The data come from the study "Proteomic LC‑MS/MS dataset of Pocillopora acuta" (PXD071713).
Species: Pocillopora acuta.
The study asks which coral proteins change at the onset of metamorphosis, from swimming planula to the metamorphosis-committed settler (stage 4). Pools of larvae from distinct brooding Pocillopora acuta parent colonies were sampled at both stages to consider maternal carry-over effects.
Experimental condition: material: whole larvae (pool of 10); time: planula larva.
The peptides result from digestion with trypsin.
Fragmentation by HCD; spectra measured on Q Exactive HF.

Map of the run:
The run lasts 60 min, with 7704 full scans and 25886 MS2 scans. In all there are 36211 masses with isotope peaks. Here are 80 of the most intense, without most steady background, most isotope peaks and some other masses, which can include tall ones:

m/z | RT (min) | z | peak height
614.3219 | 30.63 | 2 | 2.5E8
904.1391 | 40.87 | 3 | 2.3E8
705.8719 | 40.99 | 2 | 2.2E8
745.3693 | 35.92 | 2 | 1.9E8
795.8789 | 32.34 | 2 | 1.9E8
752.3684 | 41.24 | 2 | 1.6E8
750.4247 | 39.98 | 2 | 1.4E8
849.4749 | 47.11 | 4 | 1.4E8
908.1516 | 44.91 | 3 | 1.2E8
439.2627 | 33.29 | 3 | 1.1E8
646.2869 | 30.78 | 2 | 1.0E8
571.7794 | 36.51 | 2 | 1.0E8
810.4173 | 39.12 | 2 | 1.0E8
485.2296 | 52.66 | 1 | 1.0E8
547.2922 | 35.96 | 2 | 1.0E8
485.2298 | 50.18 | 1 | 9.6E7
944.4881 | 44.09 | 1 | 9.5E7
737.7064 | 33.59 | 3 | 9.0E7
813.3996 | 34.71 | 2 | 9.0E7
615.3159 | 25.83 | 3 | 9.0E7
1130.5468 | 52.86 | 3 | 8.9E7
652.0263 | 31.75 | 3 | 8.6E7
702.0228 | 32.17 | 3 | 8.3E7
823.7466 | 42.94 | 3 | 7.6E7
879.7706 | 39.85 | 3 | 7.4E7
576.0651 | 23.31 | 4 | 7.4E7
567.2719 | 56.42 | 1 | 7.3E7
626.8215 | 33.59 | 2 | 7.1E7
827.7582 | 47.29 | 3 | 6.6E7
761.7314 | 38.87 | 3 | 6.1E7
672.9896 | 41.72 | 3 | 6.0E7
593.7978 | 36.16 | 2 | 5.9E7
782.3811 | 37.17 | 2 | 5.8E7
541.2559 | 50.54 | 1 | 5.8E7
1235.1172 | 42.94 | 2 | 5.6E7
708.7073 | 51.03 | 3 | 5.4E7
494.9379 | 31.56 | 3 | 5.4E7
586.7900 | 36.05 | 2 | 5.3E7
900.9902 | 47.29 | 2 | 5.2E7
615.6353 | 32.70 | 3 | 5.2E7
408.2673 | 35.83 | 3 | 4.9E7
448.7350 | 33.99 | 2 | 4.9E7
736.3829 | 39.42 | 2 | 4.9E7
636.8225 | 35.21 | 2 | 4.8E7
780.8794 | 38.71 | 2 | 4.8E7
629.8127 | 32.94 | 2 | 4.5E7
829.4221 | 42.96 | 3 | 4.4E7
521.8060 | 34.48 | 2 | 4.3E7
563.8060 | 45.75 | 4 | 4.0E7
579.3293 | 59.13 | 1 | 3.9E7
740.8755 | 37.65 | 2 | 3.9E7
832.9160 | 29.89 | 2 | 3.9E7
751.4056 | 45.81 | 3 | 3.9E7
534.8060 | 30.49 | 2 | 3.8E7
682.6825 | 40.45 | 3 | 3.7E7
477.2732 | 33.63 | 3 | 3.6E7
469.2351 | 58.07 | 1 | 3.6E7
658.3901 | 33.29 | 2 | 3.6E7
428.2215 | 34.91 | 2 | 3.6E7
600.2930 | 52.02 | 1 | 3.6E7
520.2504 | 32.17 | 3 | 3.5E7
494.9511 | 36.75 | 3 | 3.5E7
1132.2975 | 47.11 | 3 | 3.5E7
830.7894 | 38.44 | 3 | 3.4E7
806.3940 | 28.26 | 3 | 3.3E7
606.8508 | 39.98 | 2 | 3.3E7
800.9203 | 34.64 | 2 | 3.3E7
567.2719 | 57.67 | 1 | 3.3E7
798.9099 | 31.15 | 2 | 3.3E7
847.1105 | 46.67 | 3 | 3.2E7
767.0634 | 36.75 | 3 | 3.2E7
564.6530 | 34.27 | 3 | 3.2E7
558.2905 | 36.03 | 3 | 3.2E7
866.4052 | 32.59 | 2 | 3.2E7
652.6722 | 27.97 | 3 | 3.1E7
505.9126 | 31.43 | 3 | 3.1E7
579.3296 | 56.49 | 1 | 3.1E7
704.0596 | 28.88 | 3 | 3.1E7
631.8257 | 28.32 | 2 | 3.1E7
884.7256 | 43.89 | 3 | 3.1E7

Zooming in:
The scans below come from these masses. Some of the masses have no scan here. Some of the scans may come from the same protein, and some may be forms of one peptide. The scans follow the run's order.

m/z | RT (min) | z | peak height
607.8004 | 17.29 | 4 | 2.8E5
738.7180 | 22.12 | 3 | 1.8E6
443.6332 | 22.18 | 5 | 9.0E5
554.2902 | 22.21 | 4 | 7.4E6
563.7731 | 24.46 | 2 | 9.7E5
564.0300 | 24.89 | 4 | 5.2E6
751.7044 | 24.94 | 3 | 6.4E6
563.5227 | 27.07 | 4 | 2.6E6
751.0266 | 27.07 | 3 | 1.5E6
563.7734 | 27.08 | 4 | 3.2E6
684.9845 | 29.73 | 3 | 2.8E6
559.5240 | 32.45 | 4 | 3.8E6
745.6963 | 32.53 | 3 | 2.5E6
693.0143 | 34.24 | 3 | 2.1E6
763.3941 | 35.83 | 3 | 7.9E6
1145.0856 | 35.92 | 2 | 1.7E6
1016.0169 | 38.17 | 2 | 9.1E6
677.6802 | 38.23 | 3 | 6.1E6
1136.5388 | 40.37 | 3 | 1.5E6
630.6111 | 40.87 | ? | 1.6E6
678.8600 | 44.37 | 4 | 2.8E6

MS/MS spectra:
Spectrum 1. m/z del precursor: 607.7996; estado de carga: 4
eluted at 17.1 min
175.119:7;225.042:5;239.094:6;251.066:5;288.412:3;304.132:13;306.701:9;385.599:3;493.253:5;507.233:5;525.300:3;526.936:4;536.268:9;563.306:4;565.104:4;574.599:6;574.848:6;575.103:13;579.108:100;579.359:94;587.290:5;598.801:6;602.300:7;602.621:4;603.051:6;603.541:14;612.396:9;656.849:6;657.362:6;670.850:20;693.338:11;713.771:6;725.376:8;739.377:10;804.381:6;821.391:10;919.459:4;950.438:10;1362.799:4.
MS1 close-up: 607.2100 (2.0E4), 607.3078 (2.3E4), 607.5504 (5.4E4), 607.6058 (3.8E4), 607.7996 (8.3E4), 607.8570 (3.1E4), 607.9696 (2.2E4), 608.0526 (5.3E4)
Top candidate: LRRELEEQASQHEQSVNSMR via the M+1 peak
P(correct): 90%
Other contenders: n/a
Peak labels: 670.850 is b11++, 693.338 is y6, 821.391 is y7, 739.377 is b12++, 950.438 is y8, 536.268 is b13+++, 175.119 is y1, 603.051 is prec-H2O++++, 493.253 is b12+++, 507.233 is y4, 563.306 is b9++

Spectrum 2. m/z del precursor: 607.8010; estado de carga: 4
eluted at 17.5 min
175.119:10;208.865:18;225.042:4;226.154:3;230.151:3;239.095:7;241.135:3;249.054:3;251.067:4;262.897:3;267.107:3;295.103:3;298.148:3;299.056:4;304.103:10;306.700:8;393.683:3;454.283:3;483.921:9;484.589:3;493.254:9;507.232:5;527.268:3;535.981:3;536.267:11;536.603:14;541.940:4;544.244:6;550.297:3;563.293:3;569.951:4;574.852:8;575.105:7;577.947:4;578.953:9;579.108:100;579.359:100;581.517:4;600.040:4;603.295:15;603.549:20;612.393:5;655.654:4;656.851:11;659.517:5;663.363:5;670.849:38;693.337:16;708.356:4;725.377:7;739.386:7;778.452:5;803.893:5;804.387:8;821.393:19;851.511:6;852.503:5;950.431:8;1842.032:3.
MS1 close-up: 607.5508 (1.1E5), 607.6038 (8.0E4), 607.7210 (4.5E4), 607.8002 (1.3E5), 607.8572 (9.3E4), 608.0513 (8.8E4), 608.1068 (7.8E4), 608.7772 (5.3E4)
Top candidate: LRRELEEQASQHEQSVNSMR via the M+1 peak
P(correct): 90%
Other contenders: n/a
Peak labels: 670.849 is b11++, 603.549 is prec-NH3++++ isotope, 821.393 is y7, 693.337 is y6, 603.295 is prec-NH3++++, 536.603 is b13+++ isotope, 536.267 is b13+++, 175.119 is y1, 493.254 is b12+++, 578.953 is b14+++, 950.431 is y8, 739.386 is b12++, 544.244 is y9++, 507.232 is y4, 803.893 is b13++, 563.293 is b9++

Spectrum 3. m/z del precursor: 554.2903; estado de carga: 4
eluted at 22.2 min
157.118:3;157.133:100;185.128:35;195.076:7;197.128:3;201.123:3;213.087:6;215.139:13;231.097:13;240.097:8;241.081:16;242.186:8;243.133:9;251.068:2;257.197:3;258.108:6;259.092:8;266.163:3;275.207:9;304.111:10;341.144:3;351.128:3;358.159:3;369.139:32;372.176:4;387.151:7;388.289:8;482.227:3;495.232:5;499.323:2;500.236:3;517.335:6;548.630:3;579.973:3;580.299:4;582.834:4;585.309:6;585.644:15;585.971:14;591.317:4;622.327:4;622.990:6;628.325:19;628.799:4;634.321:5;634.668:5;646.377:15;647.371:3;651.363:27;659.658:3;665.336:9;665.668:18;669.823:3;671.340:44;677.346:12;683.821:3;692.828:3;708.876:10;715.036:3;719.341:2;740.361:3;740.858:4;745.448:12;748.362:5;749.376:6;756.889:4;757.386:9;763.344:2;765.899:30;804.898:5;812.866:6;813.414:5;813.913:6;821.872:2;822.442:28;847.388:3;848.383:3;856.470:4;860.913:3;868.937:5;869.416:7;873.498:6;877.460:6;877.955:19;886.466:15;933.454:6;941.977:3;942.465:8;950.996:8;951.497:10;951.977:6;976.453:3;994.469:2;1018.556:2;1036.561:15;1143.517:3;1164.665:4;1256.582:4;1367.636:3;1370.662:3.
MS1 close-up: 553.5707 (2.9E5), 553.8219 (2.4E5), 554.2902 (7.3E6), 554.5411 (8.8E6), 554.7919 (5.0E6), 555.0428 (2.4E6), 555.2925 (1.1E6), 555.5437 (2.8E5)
Top candidate: ALEEQLNDHKYQVEELKK
P(correct): 99%
Other contenders: n/a
Peak labels: 157.133 is a2, 185.128 is b2, 369.139 is internal EEQ-H2O, 765.899 is y12++, 822.442 is y13++, 651.363 is y10++, 877.955 is y14-NH3++, 241.081 is internal EE-H2O, 886.466 is y14++, 1036.561 is y8, 646.377 is y5, 231.097 is internal EE-CO, 215.139 is internal LE-CO, 677.346 is y16+++, 745.448 is y6, 708.876 is y11++, 951.497 is y15++ isotope, 275.207 is y2, 757.386 is y12-NH3++, 243.133 is internal LE, 242.186 is internal LK, 942.465 is y15-NH3++, 950.996 is y15++, 259.092 is internal EE, 240.097 is internal EQ-H2O, 388.289 is y3, 387.151 is internal EEQ, 813.913 is y13-NH3++, 873.498 is y7, 517.335 is y4, 877.460 is y14-H2O++, 258.108 is internal EQ, 495.232 is internal NDHK, 634.321 is y15+++, 1164.665 is y9, 756.889 is y12-H2O++, 591.317 is y14+++, 856.470 is y7-NH3, 582.834 is y9++, 372.176 is internal LEE, 358.159 is internal VEE, 548.630 is y13+++, 715.036 is y17+++, 500.236 is internal LEEQ, 266.163 is internal HK, 941.977 is y15-H2O++, 257.197 is y2-H2O, 1018.556 is y8-H2O, 499.323 is y4-H2O

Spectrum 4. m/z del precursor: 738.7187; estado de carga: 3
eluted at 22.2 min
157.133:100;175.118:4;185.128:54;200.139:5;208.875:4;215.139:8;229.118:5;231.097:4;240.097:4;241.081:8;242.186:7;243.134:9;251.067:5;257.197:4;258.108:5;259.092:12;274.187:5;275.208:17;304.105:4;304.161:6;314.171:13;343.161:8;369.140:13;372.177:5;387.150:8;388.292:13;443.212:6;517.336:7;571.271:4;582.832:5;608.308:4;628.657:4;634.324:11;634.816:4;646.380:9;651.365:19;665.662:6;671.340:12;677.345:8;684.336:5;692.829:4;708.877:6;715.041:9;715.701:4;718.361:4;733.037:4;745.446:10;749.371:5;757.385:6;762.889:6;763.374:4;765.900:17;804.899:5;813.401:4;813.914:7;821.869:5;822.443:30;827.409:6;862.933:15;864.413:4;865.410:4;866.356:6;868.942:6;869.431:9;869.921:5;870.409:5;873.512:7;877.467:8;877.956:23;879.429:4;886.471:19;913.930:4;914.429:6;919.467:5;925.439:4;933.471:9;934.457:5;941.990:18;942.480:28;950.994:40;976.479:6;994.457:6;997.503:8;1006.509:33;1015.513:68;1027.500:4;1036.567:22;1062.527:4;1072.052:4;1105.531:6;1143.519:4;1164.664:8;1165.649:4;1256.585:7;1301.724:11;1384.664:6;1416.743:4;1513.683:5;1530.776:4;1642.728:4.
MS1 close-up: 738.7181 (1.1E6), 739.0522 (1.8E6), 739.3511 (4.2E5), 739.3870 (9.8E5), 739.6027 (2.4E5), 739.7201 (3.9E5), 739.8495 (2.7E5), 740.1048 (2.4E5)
The same neutral mass as scan 3, in a different charge state and at about the same time. The peaks in common include scan 3's y10++, y11++, y12++, y13++, y14++, y15++, y16+++ and y17+++.
Top candidate: ALEEQLNDHKYQVEELKK
P(correct): 99%
Other contenders: n/a
Peak labels: 157.133 is a2, 1015.513 is y16++, 185.128 is b2, 950.994 is y15++, 1006.509 is y16-H2O++, 822.443 is y13++, 942.480 is y15-NH3++, 877.956 is y14-NH3++, 1036.567 is y8, 886.471 is y14++, 651.365 is y10++, 941.990 is y15-H2O++, 765.900 is y12++, 275.208 is y2, 388.292 is y3, 314.171 is b3, 369.140 is internal EEQ-H2O, 259.092 is internal EE, 1301.724 is y10, 745.446 is y6, 646.380 is y5, 243.134 is internal LE, 715.041 is y17+++, 343.161 is internal LND, 241.081 is internal EE-H2O, 677.345 is y16+++, 877.467 is y14-H2O++, 1164.664 is y9, 387.150 is internal EEQ, 215.139 is internal LE-CO, 242.186 is internal LK, 873.512 is y7, 517.336 is y4, 443.212 is b4, 757.385 is y12-NH3++, 914.429 is b15++ isotope, 708.877 is y11++, 258.108 is internal EQ, 229.118 is internal VE, 372.177 is internal LEE, 582.832 is y9++, 1530.776 is y12, 257.197 is y2-H2O, 571.271 is b5, 1072.052 is y17++, 733.037 is prec-NH3+++, 231.097 is internal EE-CO, 240.097 is internal EQ-H2O, 913.930 is b15++, 1416.743 is y11

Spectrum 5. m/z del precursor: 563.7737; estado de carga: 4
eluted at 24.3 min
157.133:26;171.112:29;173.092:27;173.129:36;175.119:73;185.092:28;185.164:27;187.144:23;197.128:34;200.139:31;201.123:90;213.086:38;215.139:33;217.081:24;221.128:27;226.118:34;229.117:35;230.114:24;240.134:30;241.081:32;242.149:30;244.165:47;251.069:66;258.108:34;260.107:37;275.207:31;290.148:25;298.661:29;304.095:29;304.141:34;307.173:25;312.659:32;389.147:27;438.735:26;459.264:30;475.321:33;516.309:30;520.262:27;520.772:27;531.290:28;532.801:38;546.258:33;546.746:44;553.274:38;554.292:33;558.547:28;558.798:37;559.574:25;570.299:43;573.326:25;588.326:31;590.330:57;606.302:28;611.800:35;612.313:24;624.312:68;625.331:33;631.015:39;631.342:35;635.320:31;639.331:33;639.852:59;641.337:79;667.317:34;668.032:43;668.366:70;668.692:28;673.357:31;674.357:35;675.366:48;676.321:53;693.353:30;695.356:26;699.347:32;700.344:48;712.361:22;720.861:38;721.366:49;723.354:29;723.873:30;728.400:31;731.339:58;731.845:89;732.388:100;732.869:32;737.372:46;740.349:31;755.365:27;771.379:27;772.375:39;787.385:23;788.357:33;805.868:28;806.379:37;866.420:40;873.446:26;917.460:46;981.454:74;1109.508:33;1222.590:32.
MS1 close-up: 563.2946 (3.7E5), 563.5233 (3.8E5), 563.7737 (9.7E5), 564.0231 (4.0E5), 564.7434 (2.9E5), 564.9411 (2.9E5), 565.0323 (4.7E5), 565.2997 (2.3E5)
Top candidate: AKQNQAMQELQDEM[Oxidation]DSLKK via the M+1 peak
P(correct): 99%
Other contenders: n/a
Peak labels: 731.845 is y12-NH3++, 641.337 is b6, 981.454 is y8, 624.312 is b6-NH3, 731.339 is y12-H2O++, 676.321 is y11++, 737.372 is y6, 546.746 is y9-NH3++, 570.299 is b5, 866.420 is y7, 772.375 is b7, 553.274 is b5-NH3, 611.800 is y10++, 667.317 is y11-H2O++, 546.258 is y9-H2O++, 1109.508 is y9, 475.321 is y4, 312.659 is b6-NH3++, 1222.590 is y10, 740.349 is y12++, 200.139 is b2, 275.207 is y2, 805.868 is y13++, 389.147 is internal MQE, 573.326 is y5-NH3

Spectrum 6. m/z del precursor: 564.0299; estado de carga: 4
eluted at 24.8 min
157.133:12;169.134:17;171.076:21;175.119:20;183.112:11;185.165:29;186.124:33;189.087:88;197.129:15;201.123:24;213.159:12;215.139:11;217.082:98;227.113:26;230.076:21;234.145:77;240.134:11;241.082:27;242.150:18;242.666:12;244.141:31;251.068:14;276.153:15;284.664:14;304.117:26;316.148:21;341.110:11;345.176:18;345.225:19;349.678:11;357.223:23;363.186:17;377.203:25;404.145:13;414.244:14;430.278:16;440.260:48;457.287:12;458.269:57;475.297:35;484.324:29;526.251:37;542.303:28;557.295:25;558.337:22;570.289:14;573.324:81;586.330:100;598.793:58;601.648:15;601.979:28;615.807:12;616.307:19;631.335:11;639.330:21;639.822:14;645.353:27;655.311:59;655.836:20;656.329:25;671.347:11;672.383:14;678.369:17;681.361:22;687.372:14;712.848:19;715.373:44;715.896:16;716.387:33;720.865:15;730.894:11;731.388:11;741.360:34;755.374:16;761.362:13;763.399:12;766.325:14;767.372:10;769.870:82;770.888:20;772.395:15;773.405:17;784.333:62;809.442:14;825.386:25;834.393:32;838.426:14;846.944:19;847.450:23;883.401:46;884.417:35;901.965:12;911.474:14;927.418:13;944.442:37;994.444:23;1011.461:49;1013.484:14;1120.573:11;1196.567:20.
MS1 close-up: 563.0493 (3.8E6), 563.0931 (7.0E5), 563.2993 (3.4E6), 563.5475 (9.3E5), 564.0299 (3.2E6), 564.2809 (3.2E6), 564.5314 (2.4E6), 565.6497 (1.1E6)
Top candidate: SRLTQEGGDLGKQVEEYESK
P(correct): 99%
Other contenders: n/a
Peak labels: 586.330 is b5, 217.082 is internal ES, 189.087 is internal ES-CO, 769.870 is y14++, 234.145 is y2, 784.333 is y6, 598.793 is y10++, 458.269 is b4, 1011.461 is y8, 440.260 is b4-H2O, 883.401 is y7, 715.373 is b6, 944.442 is b9, 526.251 is y4, 741.360 is y13++, 186.124 is internal GK, 834.393 is y15++, 244.141 is b2, 227.113 is b2-NH3, 825.386 is y15-H2O++, 994.444 is y8-NH3, 357.223 is b3, 558.337 is a5, 230.076 is internal GGD, 1196.567 is y10, 712.848 is y12++, 345.176 is y3-H2O, 363.186 is y3, 430.278 is a4, 755.374 is b7-NH3, 197.129 is internal LT-H2O, 772.395 is b7, 284.664 is b5-H2O++, 570.289 is y9++, 766.325 is y6-H2O, 761.362 is y14-NH3++, 927.418 is b9-NH3, 349.678 is b6-NH3++, 215.139 is internal LT

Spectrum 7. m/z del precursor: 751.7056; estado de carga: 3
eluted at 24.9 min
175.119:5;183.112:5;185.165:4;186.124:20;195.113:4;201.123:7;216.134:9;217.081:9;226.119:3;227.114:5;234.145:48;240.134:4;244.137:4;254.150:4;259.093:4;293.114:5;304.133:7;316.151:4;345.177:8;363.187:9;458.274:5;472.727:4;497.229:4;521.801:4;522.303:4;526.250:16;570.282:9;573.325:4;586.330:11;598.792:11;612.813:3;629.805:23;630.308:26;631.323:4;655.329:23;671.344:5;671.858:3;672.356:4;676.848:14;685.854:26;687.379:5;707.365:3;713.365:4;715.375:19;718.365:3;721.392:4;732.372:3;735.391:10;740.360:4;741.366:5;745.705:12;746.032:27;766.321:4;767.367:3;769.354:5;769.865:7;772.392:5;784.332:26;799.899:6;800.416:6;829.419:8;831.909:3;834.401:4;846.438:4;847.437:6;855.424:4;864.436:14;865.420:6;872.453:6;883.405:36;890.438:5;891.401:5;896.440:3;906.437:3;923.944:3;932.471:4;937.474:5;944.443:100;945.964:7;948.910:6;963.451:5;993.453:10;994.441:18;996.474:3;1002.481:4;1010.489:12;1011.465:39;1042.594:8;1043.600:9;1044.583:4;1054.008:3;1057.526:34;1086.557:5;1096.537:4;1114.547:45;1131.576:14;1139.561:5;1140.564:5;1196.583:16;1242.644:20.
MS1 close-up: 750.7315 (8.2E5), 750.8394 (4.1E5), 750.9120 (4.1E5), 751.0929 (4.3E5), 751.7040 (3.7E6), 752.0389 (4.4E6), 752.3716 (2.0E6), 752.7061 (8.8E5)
The same neutral mass as scan 6, at another charge and at about the same time. Recurring here: that scan's y7, y8, y9++, y10, y10++, y13++, y14++ and y15++.
Top candidate: SRLTQEGGDLGKQVEEYESK
P(correct): 99%
Other contenders: n/a
Peak labels: 944.443 is b9, 234.145 is y2, 1114.547 is b11, 1011.465 is y8, 883.405 is y7, 1057.526 is b10, 746.032 is prec-NH3+++, 685.854 is b13++, 784.332 is y6, 655.329 is y11++, 186.124 is internal GK, 1242.644 is b12, 715.375 is b6, 994.441 is y8-NH3, 526.250 is y4, 1196.583 is y10, 864.436 is b16++, 676.848 is b13-H2O++, 745.705 is prec-H2O+++, 1010.489 is b18++, 586.330 is b5, 598.792 is y10++, 735.391 is b14++, 993.453 is y8-H2O, 363.187 is y3, 570.282 is y9++, 216.134 is y2-H2O, 217.081 is internal ES, 345.177 is y3-H2O, 829.419 is b8, 769.865 is y14++, 945.964 is b17++, 799.899 is b15++, 772.392 is b7, 1086.557 is a11, 458.274 is b4, 687.379 is a6, 1140.564 is y9 isotope, 227.114 is b2-NH3, 741.366 is y13++, 1139.561 is y9, 293.114 is internal EY, 244.137 is b2, 766.321 is y6-H2O, 472.727 is b9++, 497.229 is y8-H2O++, 855.424 is b16-H2O++, 834.401 is y15++, 1096.537 is b11-H2O, 259.093 is internal EE, 1054.008 is b19++, 612.813 is b12-H2O++, 996.474 is y18-H2O++

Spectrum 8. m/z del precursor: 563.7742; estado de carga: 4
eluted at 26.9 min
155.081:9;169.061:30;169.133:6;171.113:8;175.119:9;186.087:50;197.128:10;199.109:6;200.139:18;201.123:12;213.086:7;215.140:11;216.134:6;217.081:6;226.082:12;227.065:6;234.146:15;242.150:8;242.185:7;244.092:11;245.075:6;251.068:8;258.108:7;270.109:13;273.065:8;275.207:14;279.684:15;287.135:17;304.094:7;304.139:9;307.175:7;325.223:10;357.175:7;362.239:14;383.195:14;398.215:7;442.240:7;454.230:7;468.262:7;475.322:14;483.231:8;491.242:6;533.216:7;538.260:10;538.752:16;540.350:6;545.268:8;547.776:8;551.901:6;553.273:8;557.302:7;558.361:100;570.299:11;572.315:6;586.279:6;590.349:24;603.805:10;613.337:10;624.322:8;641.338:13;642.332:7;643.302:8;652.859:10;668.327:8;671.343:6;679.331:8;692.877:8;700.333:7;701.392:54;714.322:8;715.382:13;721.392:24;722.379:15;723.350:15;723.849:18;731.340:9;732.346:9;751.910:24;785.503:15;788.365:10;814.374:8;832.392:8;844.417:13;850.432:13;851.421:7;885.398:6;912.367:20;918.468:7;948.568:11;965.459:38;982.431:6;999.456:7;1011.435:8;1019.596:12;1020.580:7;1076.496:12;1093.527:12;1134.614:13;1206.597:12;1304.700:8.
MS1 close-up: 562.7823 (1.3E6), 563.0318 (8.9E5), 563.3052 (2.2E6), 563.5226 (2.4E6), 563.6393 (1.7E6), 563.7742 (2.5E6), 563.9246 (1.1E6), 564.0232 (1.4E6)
Top candidate: AKQNQAM[Oxidation]QELQDEMDSLKK via the M+1 peak
P(correct): 99%
Other contenders: n/a
Peak labels: 965.459 is y8, 721.392 is y6, 590.349 is y5, 200.139 is b2, 723.849 is y12-NH3++, 538.752 is y9-NH3++, 723.350 is y12-H2O++, 275.207 is y2, 475.322 is y4, 641.338 is b6, 850.432 is y7, 1206.597 is y10, 1093.527 is y9, 1076.496 is y9-NH3, 570.299 is b5, 788.365 is b7, 613.337 is a6, 538.260 is y9-H2O++, 603.805 is y10++, 832.392 is y14-H2O++, 668.327 is y11++, 553.273 is b5-NH3, 483.231 is y8++, 442.240 is b4, 357.175 is internal LQD

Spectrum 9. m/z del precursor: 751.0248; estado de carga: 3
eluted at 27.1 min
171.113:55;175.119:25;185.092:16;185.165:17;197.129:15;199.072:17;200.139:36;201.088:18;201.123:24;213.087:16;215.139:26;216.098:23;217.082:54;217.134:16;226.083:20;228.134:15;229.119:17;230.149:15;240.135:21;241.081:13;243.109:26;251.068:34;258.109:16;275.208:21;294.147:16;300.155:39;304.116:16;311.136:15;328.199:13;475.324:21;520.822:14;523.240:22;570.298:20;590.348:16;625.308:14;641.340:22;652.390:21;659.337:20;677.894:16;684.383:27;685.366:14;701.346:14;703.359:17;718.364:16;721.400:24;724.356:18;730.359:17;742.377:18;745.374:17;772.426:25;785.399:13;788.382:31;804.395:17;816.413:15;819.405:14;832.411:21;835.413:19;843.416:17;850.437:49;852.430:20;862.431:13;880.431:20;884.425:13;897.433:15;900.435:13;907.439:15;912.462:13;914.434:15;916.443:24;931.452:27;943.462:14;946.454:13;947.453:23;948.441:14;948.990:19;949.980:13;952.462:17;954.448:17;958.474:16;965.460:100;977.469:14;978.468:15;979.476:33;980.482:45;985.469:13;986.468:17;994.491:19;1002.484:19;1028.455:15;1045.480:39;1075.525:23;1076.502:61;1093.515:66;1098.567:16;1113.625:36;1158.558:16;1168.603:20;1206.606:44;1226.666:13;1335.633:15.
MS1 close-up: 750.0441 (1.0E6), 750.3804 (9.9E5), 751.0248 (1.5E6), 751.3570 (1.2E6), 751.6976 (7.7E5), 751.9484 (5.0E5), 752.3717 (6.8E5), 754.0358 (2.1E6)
Top candidate: AKQNQAM[Oxidation]QELQDEMDSLKK
P(correct): 99%
Other contenders: n/a
Peak labels: 965.460 is y8, 1093.515 is y9, 1076.502 is y9-NH3, 850.437 is y7, 1206.606 is y10, 1045.480 is b9, 200.139 is b2, 788.382 is b7, 721.400 is y6, 916.443 is b8, 947.453 is y8-H2O, 1075.525 is y9-H2O, 641.340 is b6, 523.240 is b9++, 832.411 is y7-H2O, 275.208 is y2, 475.324 is y4, 852.430 is b8-CH4SO, 570.298 is b5, 590.348 is y5, 1158.558 is b10, 1028.455 is b9-NH3, 1335.633 is y11, 948.441 is y8-NH3, 328.199 is b3

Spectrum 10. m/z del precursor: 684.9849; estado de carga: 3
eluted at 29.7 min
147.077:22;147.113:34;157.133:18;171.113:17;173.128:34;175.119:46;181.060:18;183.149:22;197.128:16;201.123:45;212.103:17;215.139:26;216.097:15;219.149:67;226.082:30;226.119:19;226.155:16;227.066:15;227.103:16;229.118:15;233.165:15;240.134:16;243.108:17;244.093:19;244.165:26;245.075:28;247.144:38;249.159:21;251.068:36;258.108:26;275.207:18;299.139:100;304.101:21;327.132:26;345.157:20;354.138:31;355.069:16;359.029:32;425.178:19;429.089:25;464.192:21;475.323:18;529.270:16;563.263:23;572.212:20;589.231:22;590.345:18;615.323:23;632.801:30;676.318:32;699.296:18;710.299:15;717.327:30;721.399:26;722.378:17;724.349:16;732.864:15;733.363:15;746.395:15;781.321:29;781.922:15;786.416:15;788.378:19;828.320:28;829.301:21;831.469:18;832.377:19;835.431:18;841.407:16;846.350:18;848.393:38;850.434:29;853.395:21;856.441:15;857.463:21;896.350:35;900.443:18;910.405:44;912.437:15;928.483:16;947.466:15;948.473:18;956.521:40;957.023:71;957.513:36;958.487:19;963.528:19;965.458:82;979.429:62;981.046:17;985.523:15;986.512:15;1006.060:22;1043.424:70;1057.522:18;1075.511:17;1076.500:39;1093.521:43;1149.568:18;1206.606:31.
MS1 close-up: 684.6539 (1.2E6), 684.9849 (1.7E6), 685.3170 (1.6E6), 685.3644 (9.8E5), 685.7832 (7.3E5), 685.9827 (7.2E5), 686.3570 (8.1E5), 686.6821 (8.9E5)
Top candidate: QNQAM[Oxidation]QELQDEMDSLKK via the M+1 peak
P(correct): 98%
Other contenders: n/a
Peak labels: 965.458 is y8, 1093.521 is y9, 1076.500 is y9-NH3, 147.113 is y1, 1206.606 is y10, 354.138 is b3-NH3, 226.082 is b2-NH3, 850.434 is y7, 828.320 is b7-H2O, 721.399 is y6, 589.231 is b5, 829.301 is b7-NH3, 572.212 is b5-NH3, 425.178 is b4-NH3, 832.377 is y14-H2O++, 699.296 is b6-H2O, 590.345 is y5, 275.207 is y2, 475.323 is y4, 948.473 is y8-H2O isotope, 846.350 is b7, 1075.511 is y9-H2O, 243.108 is b2, 841.407 is y14++, 947.466 is y8-H2O

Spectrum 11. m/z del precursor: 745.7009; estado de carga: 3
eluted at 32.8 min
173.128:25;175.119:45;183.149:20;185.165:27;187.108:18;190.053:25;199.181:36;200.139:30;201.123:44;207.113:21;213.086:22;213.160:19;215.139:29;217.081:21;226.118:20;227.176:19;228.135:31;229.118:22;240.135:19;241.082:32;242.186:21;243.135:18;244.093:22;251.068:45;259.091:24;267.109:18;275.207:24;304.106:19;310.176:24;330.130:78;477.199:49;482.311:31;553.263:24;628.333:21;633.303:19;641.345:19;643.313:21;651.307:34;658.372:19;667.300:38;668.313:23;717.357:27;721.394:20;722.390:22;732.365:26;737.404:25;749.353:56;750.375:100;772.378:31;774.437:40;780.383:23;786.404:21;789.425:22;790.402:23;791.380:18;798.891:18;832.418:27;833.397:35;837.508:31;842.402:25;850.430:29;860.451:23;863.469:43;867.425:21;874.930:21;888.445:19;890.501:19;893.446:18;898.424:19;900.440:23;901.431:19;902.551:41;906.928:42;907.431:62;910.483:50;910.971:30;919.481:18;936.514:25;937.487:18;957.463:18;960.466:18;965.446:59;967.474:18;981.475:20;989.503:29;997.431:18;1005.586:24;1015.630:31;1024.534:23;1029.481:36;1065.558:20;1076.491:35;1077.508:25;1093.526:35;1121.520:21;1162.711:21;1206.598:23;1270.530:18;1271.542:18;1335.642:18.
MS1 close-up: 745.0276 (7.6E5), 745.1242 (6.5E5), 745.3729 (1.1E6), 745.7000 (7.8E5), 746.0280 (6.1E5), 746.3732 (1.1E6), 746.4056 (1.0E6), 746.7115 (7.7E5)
Against scan 9, this peptide measures about 15.97 Da lighter. Recurring here: that scan's b6, y2, y6, y7, y8, y9, y10 and y11.
Top candidate: AKQNQAMQELQDEMDSLKK
P(correct): 90%
Other contenders: n/a
Peak labels: 965.446 is y8, 1029.481 is b9, 1076.491 is y9-NH3, 1093.526 is y9, 833.397 is y14++, 772.378 is b7, 200.139 is b2, 850.430 is y7, 832.418 is y7-H2O, 732.365 is y12++, 275.207 is y2, 553.263 is b5-NH3, 668.313 is y11++, 900.440 is b8, 1206.598 is y10, 721.394 is y6, 641.345 is b6, 1335.642 is y11

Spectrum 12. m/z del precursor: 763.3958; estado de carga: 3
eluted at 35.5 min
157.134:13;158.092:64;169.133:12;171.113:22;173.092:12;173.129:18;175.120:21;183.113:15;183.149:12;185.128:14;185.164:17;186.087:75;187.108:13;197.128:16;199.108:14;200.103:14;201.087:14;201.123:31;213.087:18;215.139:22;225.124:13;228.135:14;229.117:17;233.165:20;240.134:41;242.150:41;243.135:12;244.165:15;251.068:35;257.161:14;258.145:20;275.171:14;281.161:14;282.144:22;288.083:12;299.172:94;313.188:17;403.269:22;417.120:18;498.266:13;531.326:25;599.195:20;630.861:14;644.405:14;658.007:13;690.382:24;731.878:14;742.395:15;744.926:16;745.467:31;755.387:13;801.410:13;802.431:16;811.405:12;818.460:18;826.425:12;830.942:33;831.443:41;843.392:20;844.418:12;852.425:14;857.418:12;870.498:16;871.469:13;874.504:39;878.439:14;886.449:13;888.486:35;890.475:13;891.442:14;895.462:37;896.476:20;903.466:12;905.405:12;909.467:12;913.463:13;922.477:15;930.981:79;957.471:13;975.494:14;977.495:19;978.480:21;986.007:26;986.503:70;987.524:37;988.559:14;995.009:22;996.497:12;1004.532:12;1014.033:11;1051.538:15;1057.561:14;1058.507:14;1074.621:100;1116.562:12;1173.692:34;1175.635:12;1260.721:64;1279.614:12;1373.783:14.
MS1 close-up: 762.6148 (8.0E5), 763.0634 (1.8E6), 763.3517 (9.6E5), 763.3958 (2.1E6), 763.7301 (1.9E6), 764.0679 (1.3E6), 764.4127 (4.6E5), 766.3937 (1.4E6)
Top candidate: NALQAEGDDLSVSLETLQKQK via the M+1 peak
P(correct): 99%
Other contenders: n/a
Peak labels: 1074.621 is y9, 299.172 is b3, 930.981 is y17++, 186.087 is b2, 986.503 is y18-NH3++, 158.092 is a2, 1260.721 is y11, 242.150 is internal LQ, 831.443 is y15++ isotope, 874.504 is y7, 895.462 is y16++, 1173.692 is y10, 830.942 is y15++, 745.467 is y6, 201.123 is internal LS, 986.007 is y18-H2O++, 531.326 is y4, 282.144 is b3-NH3, 215.139 is internal TL, 403.269 is y3, 995.009 is y18++, 258.145 is y2-NH3, 173.129 is internal LS-CO, 229.117 is internal DL, 313.188 is internal ALQ, 197.128 is internal TL-H2O, 802.431 is y14++, 744.926 is y13++, 922.477 is y17-NH3++, 183.113 is internal LS-H2O, 1051.538 is y19++, 1373.783 is y12, 281.161 is b3-H2O, 630.861 is y11++, 644.405 is y5, 275.171 is y2, 200.103 is internal QA, 201.087 is internal AE, 257.161 is y2-H2O, 185.128 is internal AL, 225.124 is internal LE-H2O, 187.108 is internal SV, 886.449 is y16-H2O++, 157.134 is internal AL-CO, 498.266 is b5, 243.135 is internal LE, 173.092 is internal AE-CO, 288.083 is internal GDD

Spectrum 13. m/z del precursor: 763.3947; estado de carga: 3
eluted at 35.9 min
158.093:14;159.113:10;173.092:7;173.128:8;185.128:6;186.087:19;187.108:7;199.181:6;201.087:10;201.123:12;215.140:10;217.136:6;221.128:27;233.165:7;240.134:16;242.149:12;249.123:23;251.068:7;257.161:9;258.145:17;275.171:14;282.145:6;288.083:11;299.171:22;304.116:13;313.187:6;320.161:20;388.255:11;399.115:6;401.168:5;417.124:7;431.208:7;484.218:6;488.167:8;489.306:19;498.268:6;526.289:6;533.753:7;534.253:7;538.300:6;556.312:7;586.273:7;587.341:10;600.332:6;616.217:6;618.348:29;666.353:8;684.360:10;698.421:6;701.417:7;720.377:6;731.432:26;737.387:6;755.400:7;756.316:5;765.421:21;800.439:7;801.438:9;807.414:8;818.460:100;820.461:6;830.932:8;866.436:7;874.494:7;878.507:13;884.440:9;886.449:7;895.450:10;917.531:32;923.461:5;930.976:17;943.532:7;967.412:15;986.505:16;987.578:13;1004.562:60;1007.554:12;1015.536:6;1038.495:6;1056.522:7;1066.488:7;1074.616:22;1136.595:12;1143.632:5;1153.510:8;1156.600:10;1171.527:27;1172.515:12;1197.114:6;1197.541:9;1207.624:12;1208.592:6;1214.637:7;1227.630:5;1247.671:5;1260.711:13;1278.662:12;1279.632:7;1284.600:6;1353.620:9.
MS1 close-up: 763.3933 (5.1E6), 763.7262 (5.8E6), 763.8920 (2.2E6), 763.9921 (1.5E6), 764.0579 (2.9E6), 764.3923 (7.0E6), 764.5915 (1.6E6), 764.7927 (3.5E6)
Top candidate: EKNALQAEGDDLSVSLETLQK
P(correct): 99%
Other contenders: n/a
Peak labels: 818.460 is y7, 1004.562 is y9, 917.531 is y8, 618.348 is y5, 1171.527 is b11, 731.432 is y6, 299.171 is internal NAL, 186.087 is internal NA, 489.306 is y4, 258.145 is b2, 240.134 is b2-H2O, 158.093 is internal NA-CO, 275.171 is y2, 242.149 is internal LQ, 201.123 is internal LS, 288.083 is internal GDD, 388.255 is y3, 215.140 is internal TL, 201.087 is internal AE, 159.113 is internal SV-CO, 684.360 is b6, 257.161 is y2-H2O, 801.438 is y7-NH3, 1353.620 is b13-H2O, 884.440 is b8, 666.353 is b6-H2O, 173.128 is internal LS-CO, 1153.510 is b11-H2O, 755.400 is b7, 173.092 is internal AE-CO, 417.124 is internal EGDD, 187.108 is internal SV, 800.439 is y7-H2O, 866.436 is b8-H2O, 556.312 is b5, 586.273 is b11++, 185.128 is internal AL, 1038.495 is b10-H2O, 538.300 is b5-H2O, 313.187 is internal ALQ, 1284.600 is b12, 720.377 is y20+++, 600.332 is y5-H2O, 737.387 is b7-H2O, 401.168 is internal GDDL, 923.461 is y17++

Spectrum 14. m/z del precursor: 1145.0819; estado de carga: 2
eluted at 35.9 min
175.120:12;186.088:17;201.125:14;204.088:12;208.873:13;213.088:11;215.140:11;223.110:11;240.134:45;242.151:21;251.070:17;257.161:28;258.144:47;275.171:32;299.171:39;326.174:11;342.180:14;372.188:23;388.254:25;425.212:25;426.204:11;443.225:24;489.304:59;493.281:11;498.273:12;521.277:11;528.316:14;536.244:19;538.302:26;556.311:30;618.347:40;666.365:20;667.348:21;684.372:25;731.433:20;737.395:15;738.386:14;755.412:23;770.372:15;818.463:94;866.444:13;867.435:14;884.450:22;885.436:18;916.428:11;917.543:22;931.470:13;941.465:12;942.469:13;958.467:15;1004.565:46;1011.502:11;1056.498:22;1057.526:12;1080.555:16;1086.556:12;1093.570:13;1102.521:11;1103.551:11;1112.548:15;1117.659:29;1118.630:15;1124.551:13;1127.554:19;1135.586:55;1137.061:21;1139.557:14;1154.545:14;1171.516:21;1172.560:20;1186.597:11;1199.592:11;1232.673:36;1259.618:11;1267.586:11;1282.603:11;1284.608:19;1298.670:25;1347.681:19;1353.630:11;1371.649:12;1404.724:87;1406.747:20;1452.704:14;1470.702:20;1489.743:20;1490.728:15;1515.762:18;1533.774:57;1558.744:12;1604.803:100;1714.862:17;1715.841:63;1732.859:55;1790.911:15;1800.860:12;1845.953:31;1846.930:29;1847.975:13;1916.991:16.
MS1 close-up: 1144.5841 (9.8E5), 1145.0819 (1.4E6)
Top candidate: EKNALQAEGDDLSVSLETLQK via the M+1 peak
P(correct): 99%
Other contenders: n/a
Peak labels: 1604.803 is y15, 818.463 is y7, 1404.724 is y13, 1715.841 is y16-NH3, 489.304 is y4, 1533.774 is y14, 1732.859 is y16, 1135.586 is prec-H2O++, 258.144 is b2, 1004.565 is y9, 240.134 is b2-H2O, 618.347 is y5, 299.171 is internal NAL, 1232.673 is y11, 275.171 is y2, 1845.953 is y17, 556.311 is b5, 1117.659 is y10, 257.161 is y2-H2O, 538.302 is b5-H2O, 425.212 is b4-H2O, 388.254 is y3, 684.372 is b6, 443.225 is b4, 372.188 is b3, 755.412 is b7, 917.543 is y8, 884.450 is b8, 1056.498 is b10, 242.151 is internal LQ, 1171.516 is b11, 667.348 is b6-NH3, 1470.702 is b14, 731.433 is y6, 666.365 is b6-H2O, 1284.608 is b12, 1347.681 is y12, 1515.762 is y14-H2O, 1714.862 is y16-H2O, 186.088 is internal NA, 1916.991 is y18, 770.372 is b15-H2O++, 737.395 is b7-H2O, 867.435 is b8-NH3, 738.386 is b7-NH3, 201.125 is internal LS, 1452.704 is b14-H2O, 528.316 is a5, 942.469 is b9 isotope, 866.444 is b8-H2O, 941.465 is b9, 1371.649 is b13, 215.140 is internal TL, 1353.630 is b13-H2O, 1267.586 is b12-NH3, 426.204 is b4-NH3

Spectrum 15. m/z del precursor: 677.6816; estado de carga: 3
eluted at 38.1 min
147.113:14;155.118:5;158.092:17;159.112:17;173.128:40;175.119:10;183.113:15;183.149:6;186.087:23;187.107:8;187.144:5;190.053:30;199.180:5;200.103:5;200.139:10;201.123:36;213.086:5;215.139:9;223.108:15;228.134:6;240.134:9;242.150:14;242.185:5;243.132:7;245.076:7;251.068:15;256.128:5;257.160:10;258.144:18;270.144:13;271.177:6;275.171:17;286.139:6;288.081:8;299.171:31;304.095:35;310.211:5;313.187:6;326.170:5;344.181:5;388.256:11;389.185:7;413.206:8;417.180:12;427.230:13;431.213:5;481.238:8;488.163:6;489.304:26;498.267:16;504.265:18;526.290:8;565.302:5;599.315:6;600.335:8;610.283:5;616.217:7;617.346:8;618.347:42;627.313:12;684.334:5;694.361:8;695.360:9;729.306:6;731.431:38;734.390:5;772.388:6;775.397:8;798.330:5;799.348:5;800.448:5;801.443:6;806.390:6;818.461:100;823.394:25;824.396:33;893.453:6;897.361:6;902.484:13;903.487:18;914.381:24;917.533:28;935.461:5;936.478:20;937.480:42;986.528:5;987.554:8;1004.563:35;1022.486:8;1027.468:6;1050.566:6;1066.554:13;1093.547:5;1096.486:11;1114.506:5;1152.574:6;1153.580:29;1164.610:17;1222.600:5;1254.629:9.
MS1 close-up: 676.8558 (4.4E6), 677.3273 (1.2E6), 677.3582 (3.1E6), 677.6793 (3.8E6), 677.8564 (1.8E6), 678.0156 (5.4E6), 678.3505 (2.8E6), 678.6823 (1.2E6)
Relative to scan 13, the neutral mass is about 257.14 Da lighter. Recurring here: that scan's y2, y3, y4, y5, y6, y7, y8 and y9. Moved by the same mass: that scan's b5 to 299.171 (b3 here), b6 to 427.230 (b4 here), b7 to 498.267 (b5 here), b8 to 627.313 (b6 here), b11 to 914.381 (b9 here).
Top candidate: NALQAEGDDLSVSLETLQK
P(correct): 99%
Other contenders: n/a
Peak labels: 818.461 is y7, 618.347 is y5, 173.128 is internal LS-CO, 731.431 is y6, 201.123 is internal LS, 1004.563 is y9, 299.171 is b3, 917.533 is y8, 489.304 is y4, 914.381 is b9, 186.087 is b2, 258.144 is y2-NH3, 158.092 is a2, 159.112 is internal SV-CO, 275.171 is y2, 498.267 is b5, 183.113 is internal LS-H2O, 147.113 is y1, 242.150 is internal LQ, 427.230 is b4, 627.313 is b6, 1096.486 is b11-H2O, 388.256 is y3, 257.160 is y2-H2O, 215.139 is internal TL, 600.335 is y5-H2O, 187.107 is internal SV, 288.081 is internal GDD, 481.238 is b5-NH3, 243.132 is internal LE, 801.443 is y7-NH3, 897.361 is b9-NH3, 313.187 is internal ALQ, 271.177 is a3, 599.315 is a6, 1027.468 is b10, 344.181 is internal LET, 610.283 is b6-NH3, 684.334 is b7, 200.103 is internal QA, 431.213 is internal SLET, 187.144 is internal TL-CO, 1114.506 is b11, 326.170 is internal LET-H2O, 800.448 is y7-H2O

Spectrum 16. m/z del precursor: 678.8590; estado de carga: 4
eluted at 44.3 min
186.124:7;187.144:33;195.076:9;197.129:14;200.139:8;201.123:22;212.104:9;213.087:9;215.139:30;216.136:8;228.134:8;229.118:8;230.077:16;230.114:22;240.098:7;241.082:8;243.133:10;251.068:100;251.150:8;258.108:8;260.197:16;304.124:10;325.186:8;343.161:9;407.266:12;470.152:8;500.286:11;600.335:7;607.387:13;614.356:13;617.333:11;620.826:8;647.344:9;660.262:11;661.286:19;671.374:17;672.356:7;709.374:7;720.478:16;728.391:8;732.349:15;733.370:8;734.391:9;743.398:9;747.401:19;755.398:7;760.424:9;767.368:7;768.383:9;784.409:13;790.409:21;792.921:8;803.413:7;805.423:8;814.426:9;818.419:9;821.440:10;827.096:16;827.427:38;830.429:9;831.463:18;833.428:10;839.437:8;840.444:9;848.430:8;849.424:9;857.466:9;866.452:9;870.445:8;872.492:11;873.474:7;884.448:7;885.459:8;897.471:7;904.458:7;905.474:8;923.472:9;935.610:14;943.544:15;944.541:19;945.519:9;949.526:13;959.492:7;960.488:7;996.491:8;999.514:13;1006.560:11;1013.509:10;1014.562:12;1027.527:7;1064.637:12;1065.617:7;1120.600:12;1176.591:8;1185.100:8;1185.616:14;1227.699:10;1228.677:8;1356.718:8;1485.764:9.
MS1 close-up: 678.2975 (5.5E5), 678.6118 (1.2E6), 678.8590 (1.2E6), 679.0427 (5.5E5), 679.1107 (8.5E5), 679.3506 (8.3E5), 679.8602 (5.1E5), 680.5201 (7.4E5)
Top candidate: LTQEGGDLGKQVEEYESKITVFLK via the M+1 peak
P(correct): 99%
Other contenders: n/a
Peak labels: 187.144 is a2, 215.139 is b2, 790.409 is y21+++, 747.401 is y20+++, 720.478 is y6, 230.077 is internal GGD, 260.197 is y2, 197.129 is b2-H2O, 935.610 is y8, 949.526 is y16++, 999.514 is b10, 784.409 is y13-NH3++, 614.356 is y10++, 607.387 is y5, 1120.600 is y20++, 1064.637 is y9, 407.266 is y3, 1227.699 is y10, 743.398 is y12++, 734.391 is y12-H2O++, 1485.764 is y12, 343.161 is internal GGDL, 1185.100 is y21++, 728.391 is y19+++, 1176.591 is y21-NH3++, 848.430 is y14-NH3++, 1356.718 is y11, 792.921 is y13++, 996.491 is b18++, 325.186 is b3-H2O, 709.374 is y18+++

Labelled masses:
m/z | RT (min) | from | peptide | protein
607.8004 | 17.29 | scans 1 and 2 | LRRELEEQASQHEQSVNSMR via the M+1 peak | Myosin motor domain-containing protein (A0A3M6UH47)
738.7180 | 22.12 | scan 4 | ALEEQLNDHKYQVEELKK | Myosin motor domain-containing protein (A0A3M6UH47)
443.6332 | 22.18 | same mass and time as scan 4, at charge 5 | ALEEQLNDHKYQVEELKK | Myosin motor domain-containing protein (A0A3M6UH47)
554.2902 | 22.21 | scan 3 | ALEEQLNDHKYQVEELKK | Myosin motor domain-containing protein (A0A3M6UH47)
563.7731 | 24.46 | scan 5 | AKQNQAMQELQDEM[Oxidation]DSLKK via the M+1 peak | Myosin motor domain-containing protein (A0A3M6UH47)
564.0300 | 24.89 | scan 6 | SRLTQEGGDLGKQVEEYESK | Myosin motor domain-containing protein (A0A3M6UH47)
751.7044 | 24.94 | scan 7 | SRLTQEGGDLGKQVEEYESK | Myosin motor domain-containing protein (A0A3M6UH47)
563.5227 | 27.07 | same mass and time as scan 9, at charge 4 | AKQNQAM[Oxidation]QELQDEMDSLKK | Myosin motor domain-containing protein (A0A3M6UH47)
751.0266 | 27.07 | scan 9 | AKQNQAM[Oxidation]QELQDEMDSLKK | Myosin motor domain-containing protein (A0A3M6UH47)
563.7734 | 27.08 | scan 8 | AKQNQAM[Oxidation]QELQDEMDSLKK via the M+1 peak | Myosin motor domain-containing protein (A0A3M6UH47)
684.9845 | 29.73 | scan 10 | QNQAM[Oxidation]QELQDEMDSLKK via the M+1 peak | Myosin motor domain-containing protein (A0A3M6UH47)
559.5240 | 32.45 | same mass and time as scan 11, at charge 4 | AKQNQAMQELQDEMDSLKK | Myosin motor domain-containing protein (A0A3M6UH47)
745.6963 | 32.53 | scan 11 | AKQNQAMQELQDEMDSLKK | Myosin motor domain-containing protein (A0A3M6UH47)
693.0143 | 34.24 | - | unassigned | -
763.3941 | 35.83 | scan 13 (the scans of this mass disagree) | EKNALQAEGDDLSVSLETLQK | Myosin motor domain-containing protein (A0A3M6UH47)
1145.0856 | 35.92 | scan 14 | EKNALQAEGDDLSVSLETLQK via the M+1 peak | Myosin motor domain-containing protein (A0A3M6UH47)
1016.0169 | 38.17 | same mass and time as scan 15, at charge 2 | NALQAEGDDLSVSLETLQK | Myosin motor domain-containing protein (A0A3M6UH47)
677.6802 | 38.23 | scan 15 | NALQAEGDDLSVSLETLQK | Myosin motor domain-containing protein (A0A3M6UH47)
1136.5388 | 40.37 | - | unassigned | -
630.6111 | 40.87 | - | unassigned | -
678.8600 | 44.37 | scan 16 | LTQEGGDLGKQVEEYESKITVFLK via the M+1 peak | Myosin motor domain-containing protein (A0A3M6UH47)

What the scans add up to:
- Scans 1, 2, 3, 4, 5, 6, 7, 8, 9, 10, 11, 12, 13, 14, 15 and 16: 9 peptides of Myosin motor domain-containing protein (pdam_00004233, A0A3M6UH47, Pocillopora damicornis). These scans cover residues 1160-1198, 1206-1228, 1237-1254 and 1264-1289 of its 1980 residues.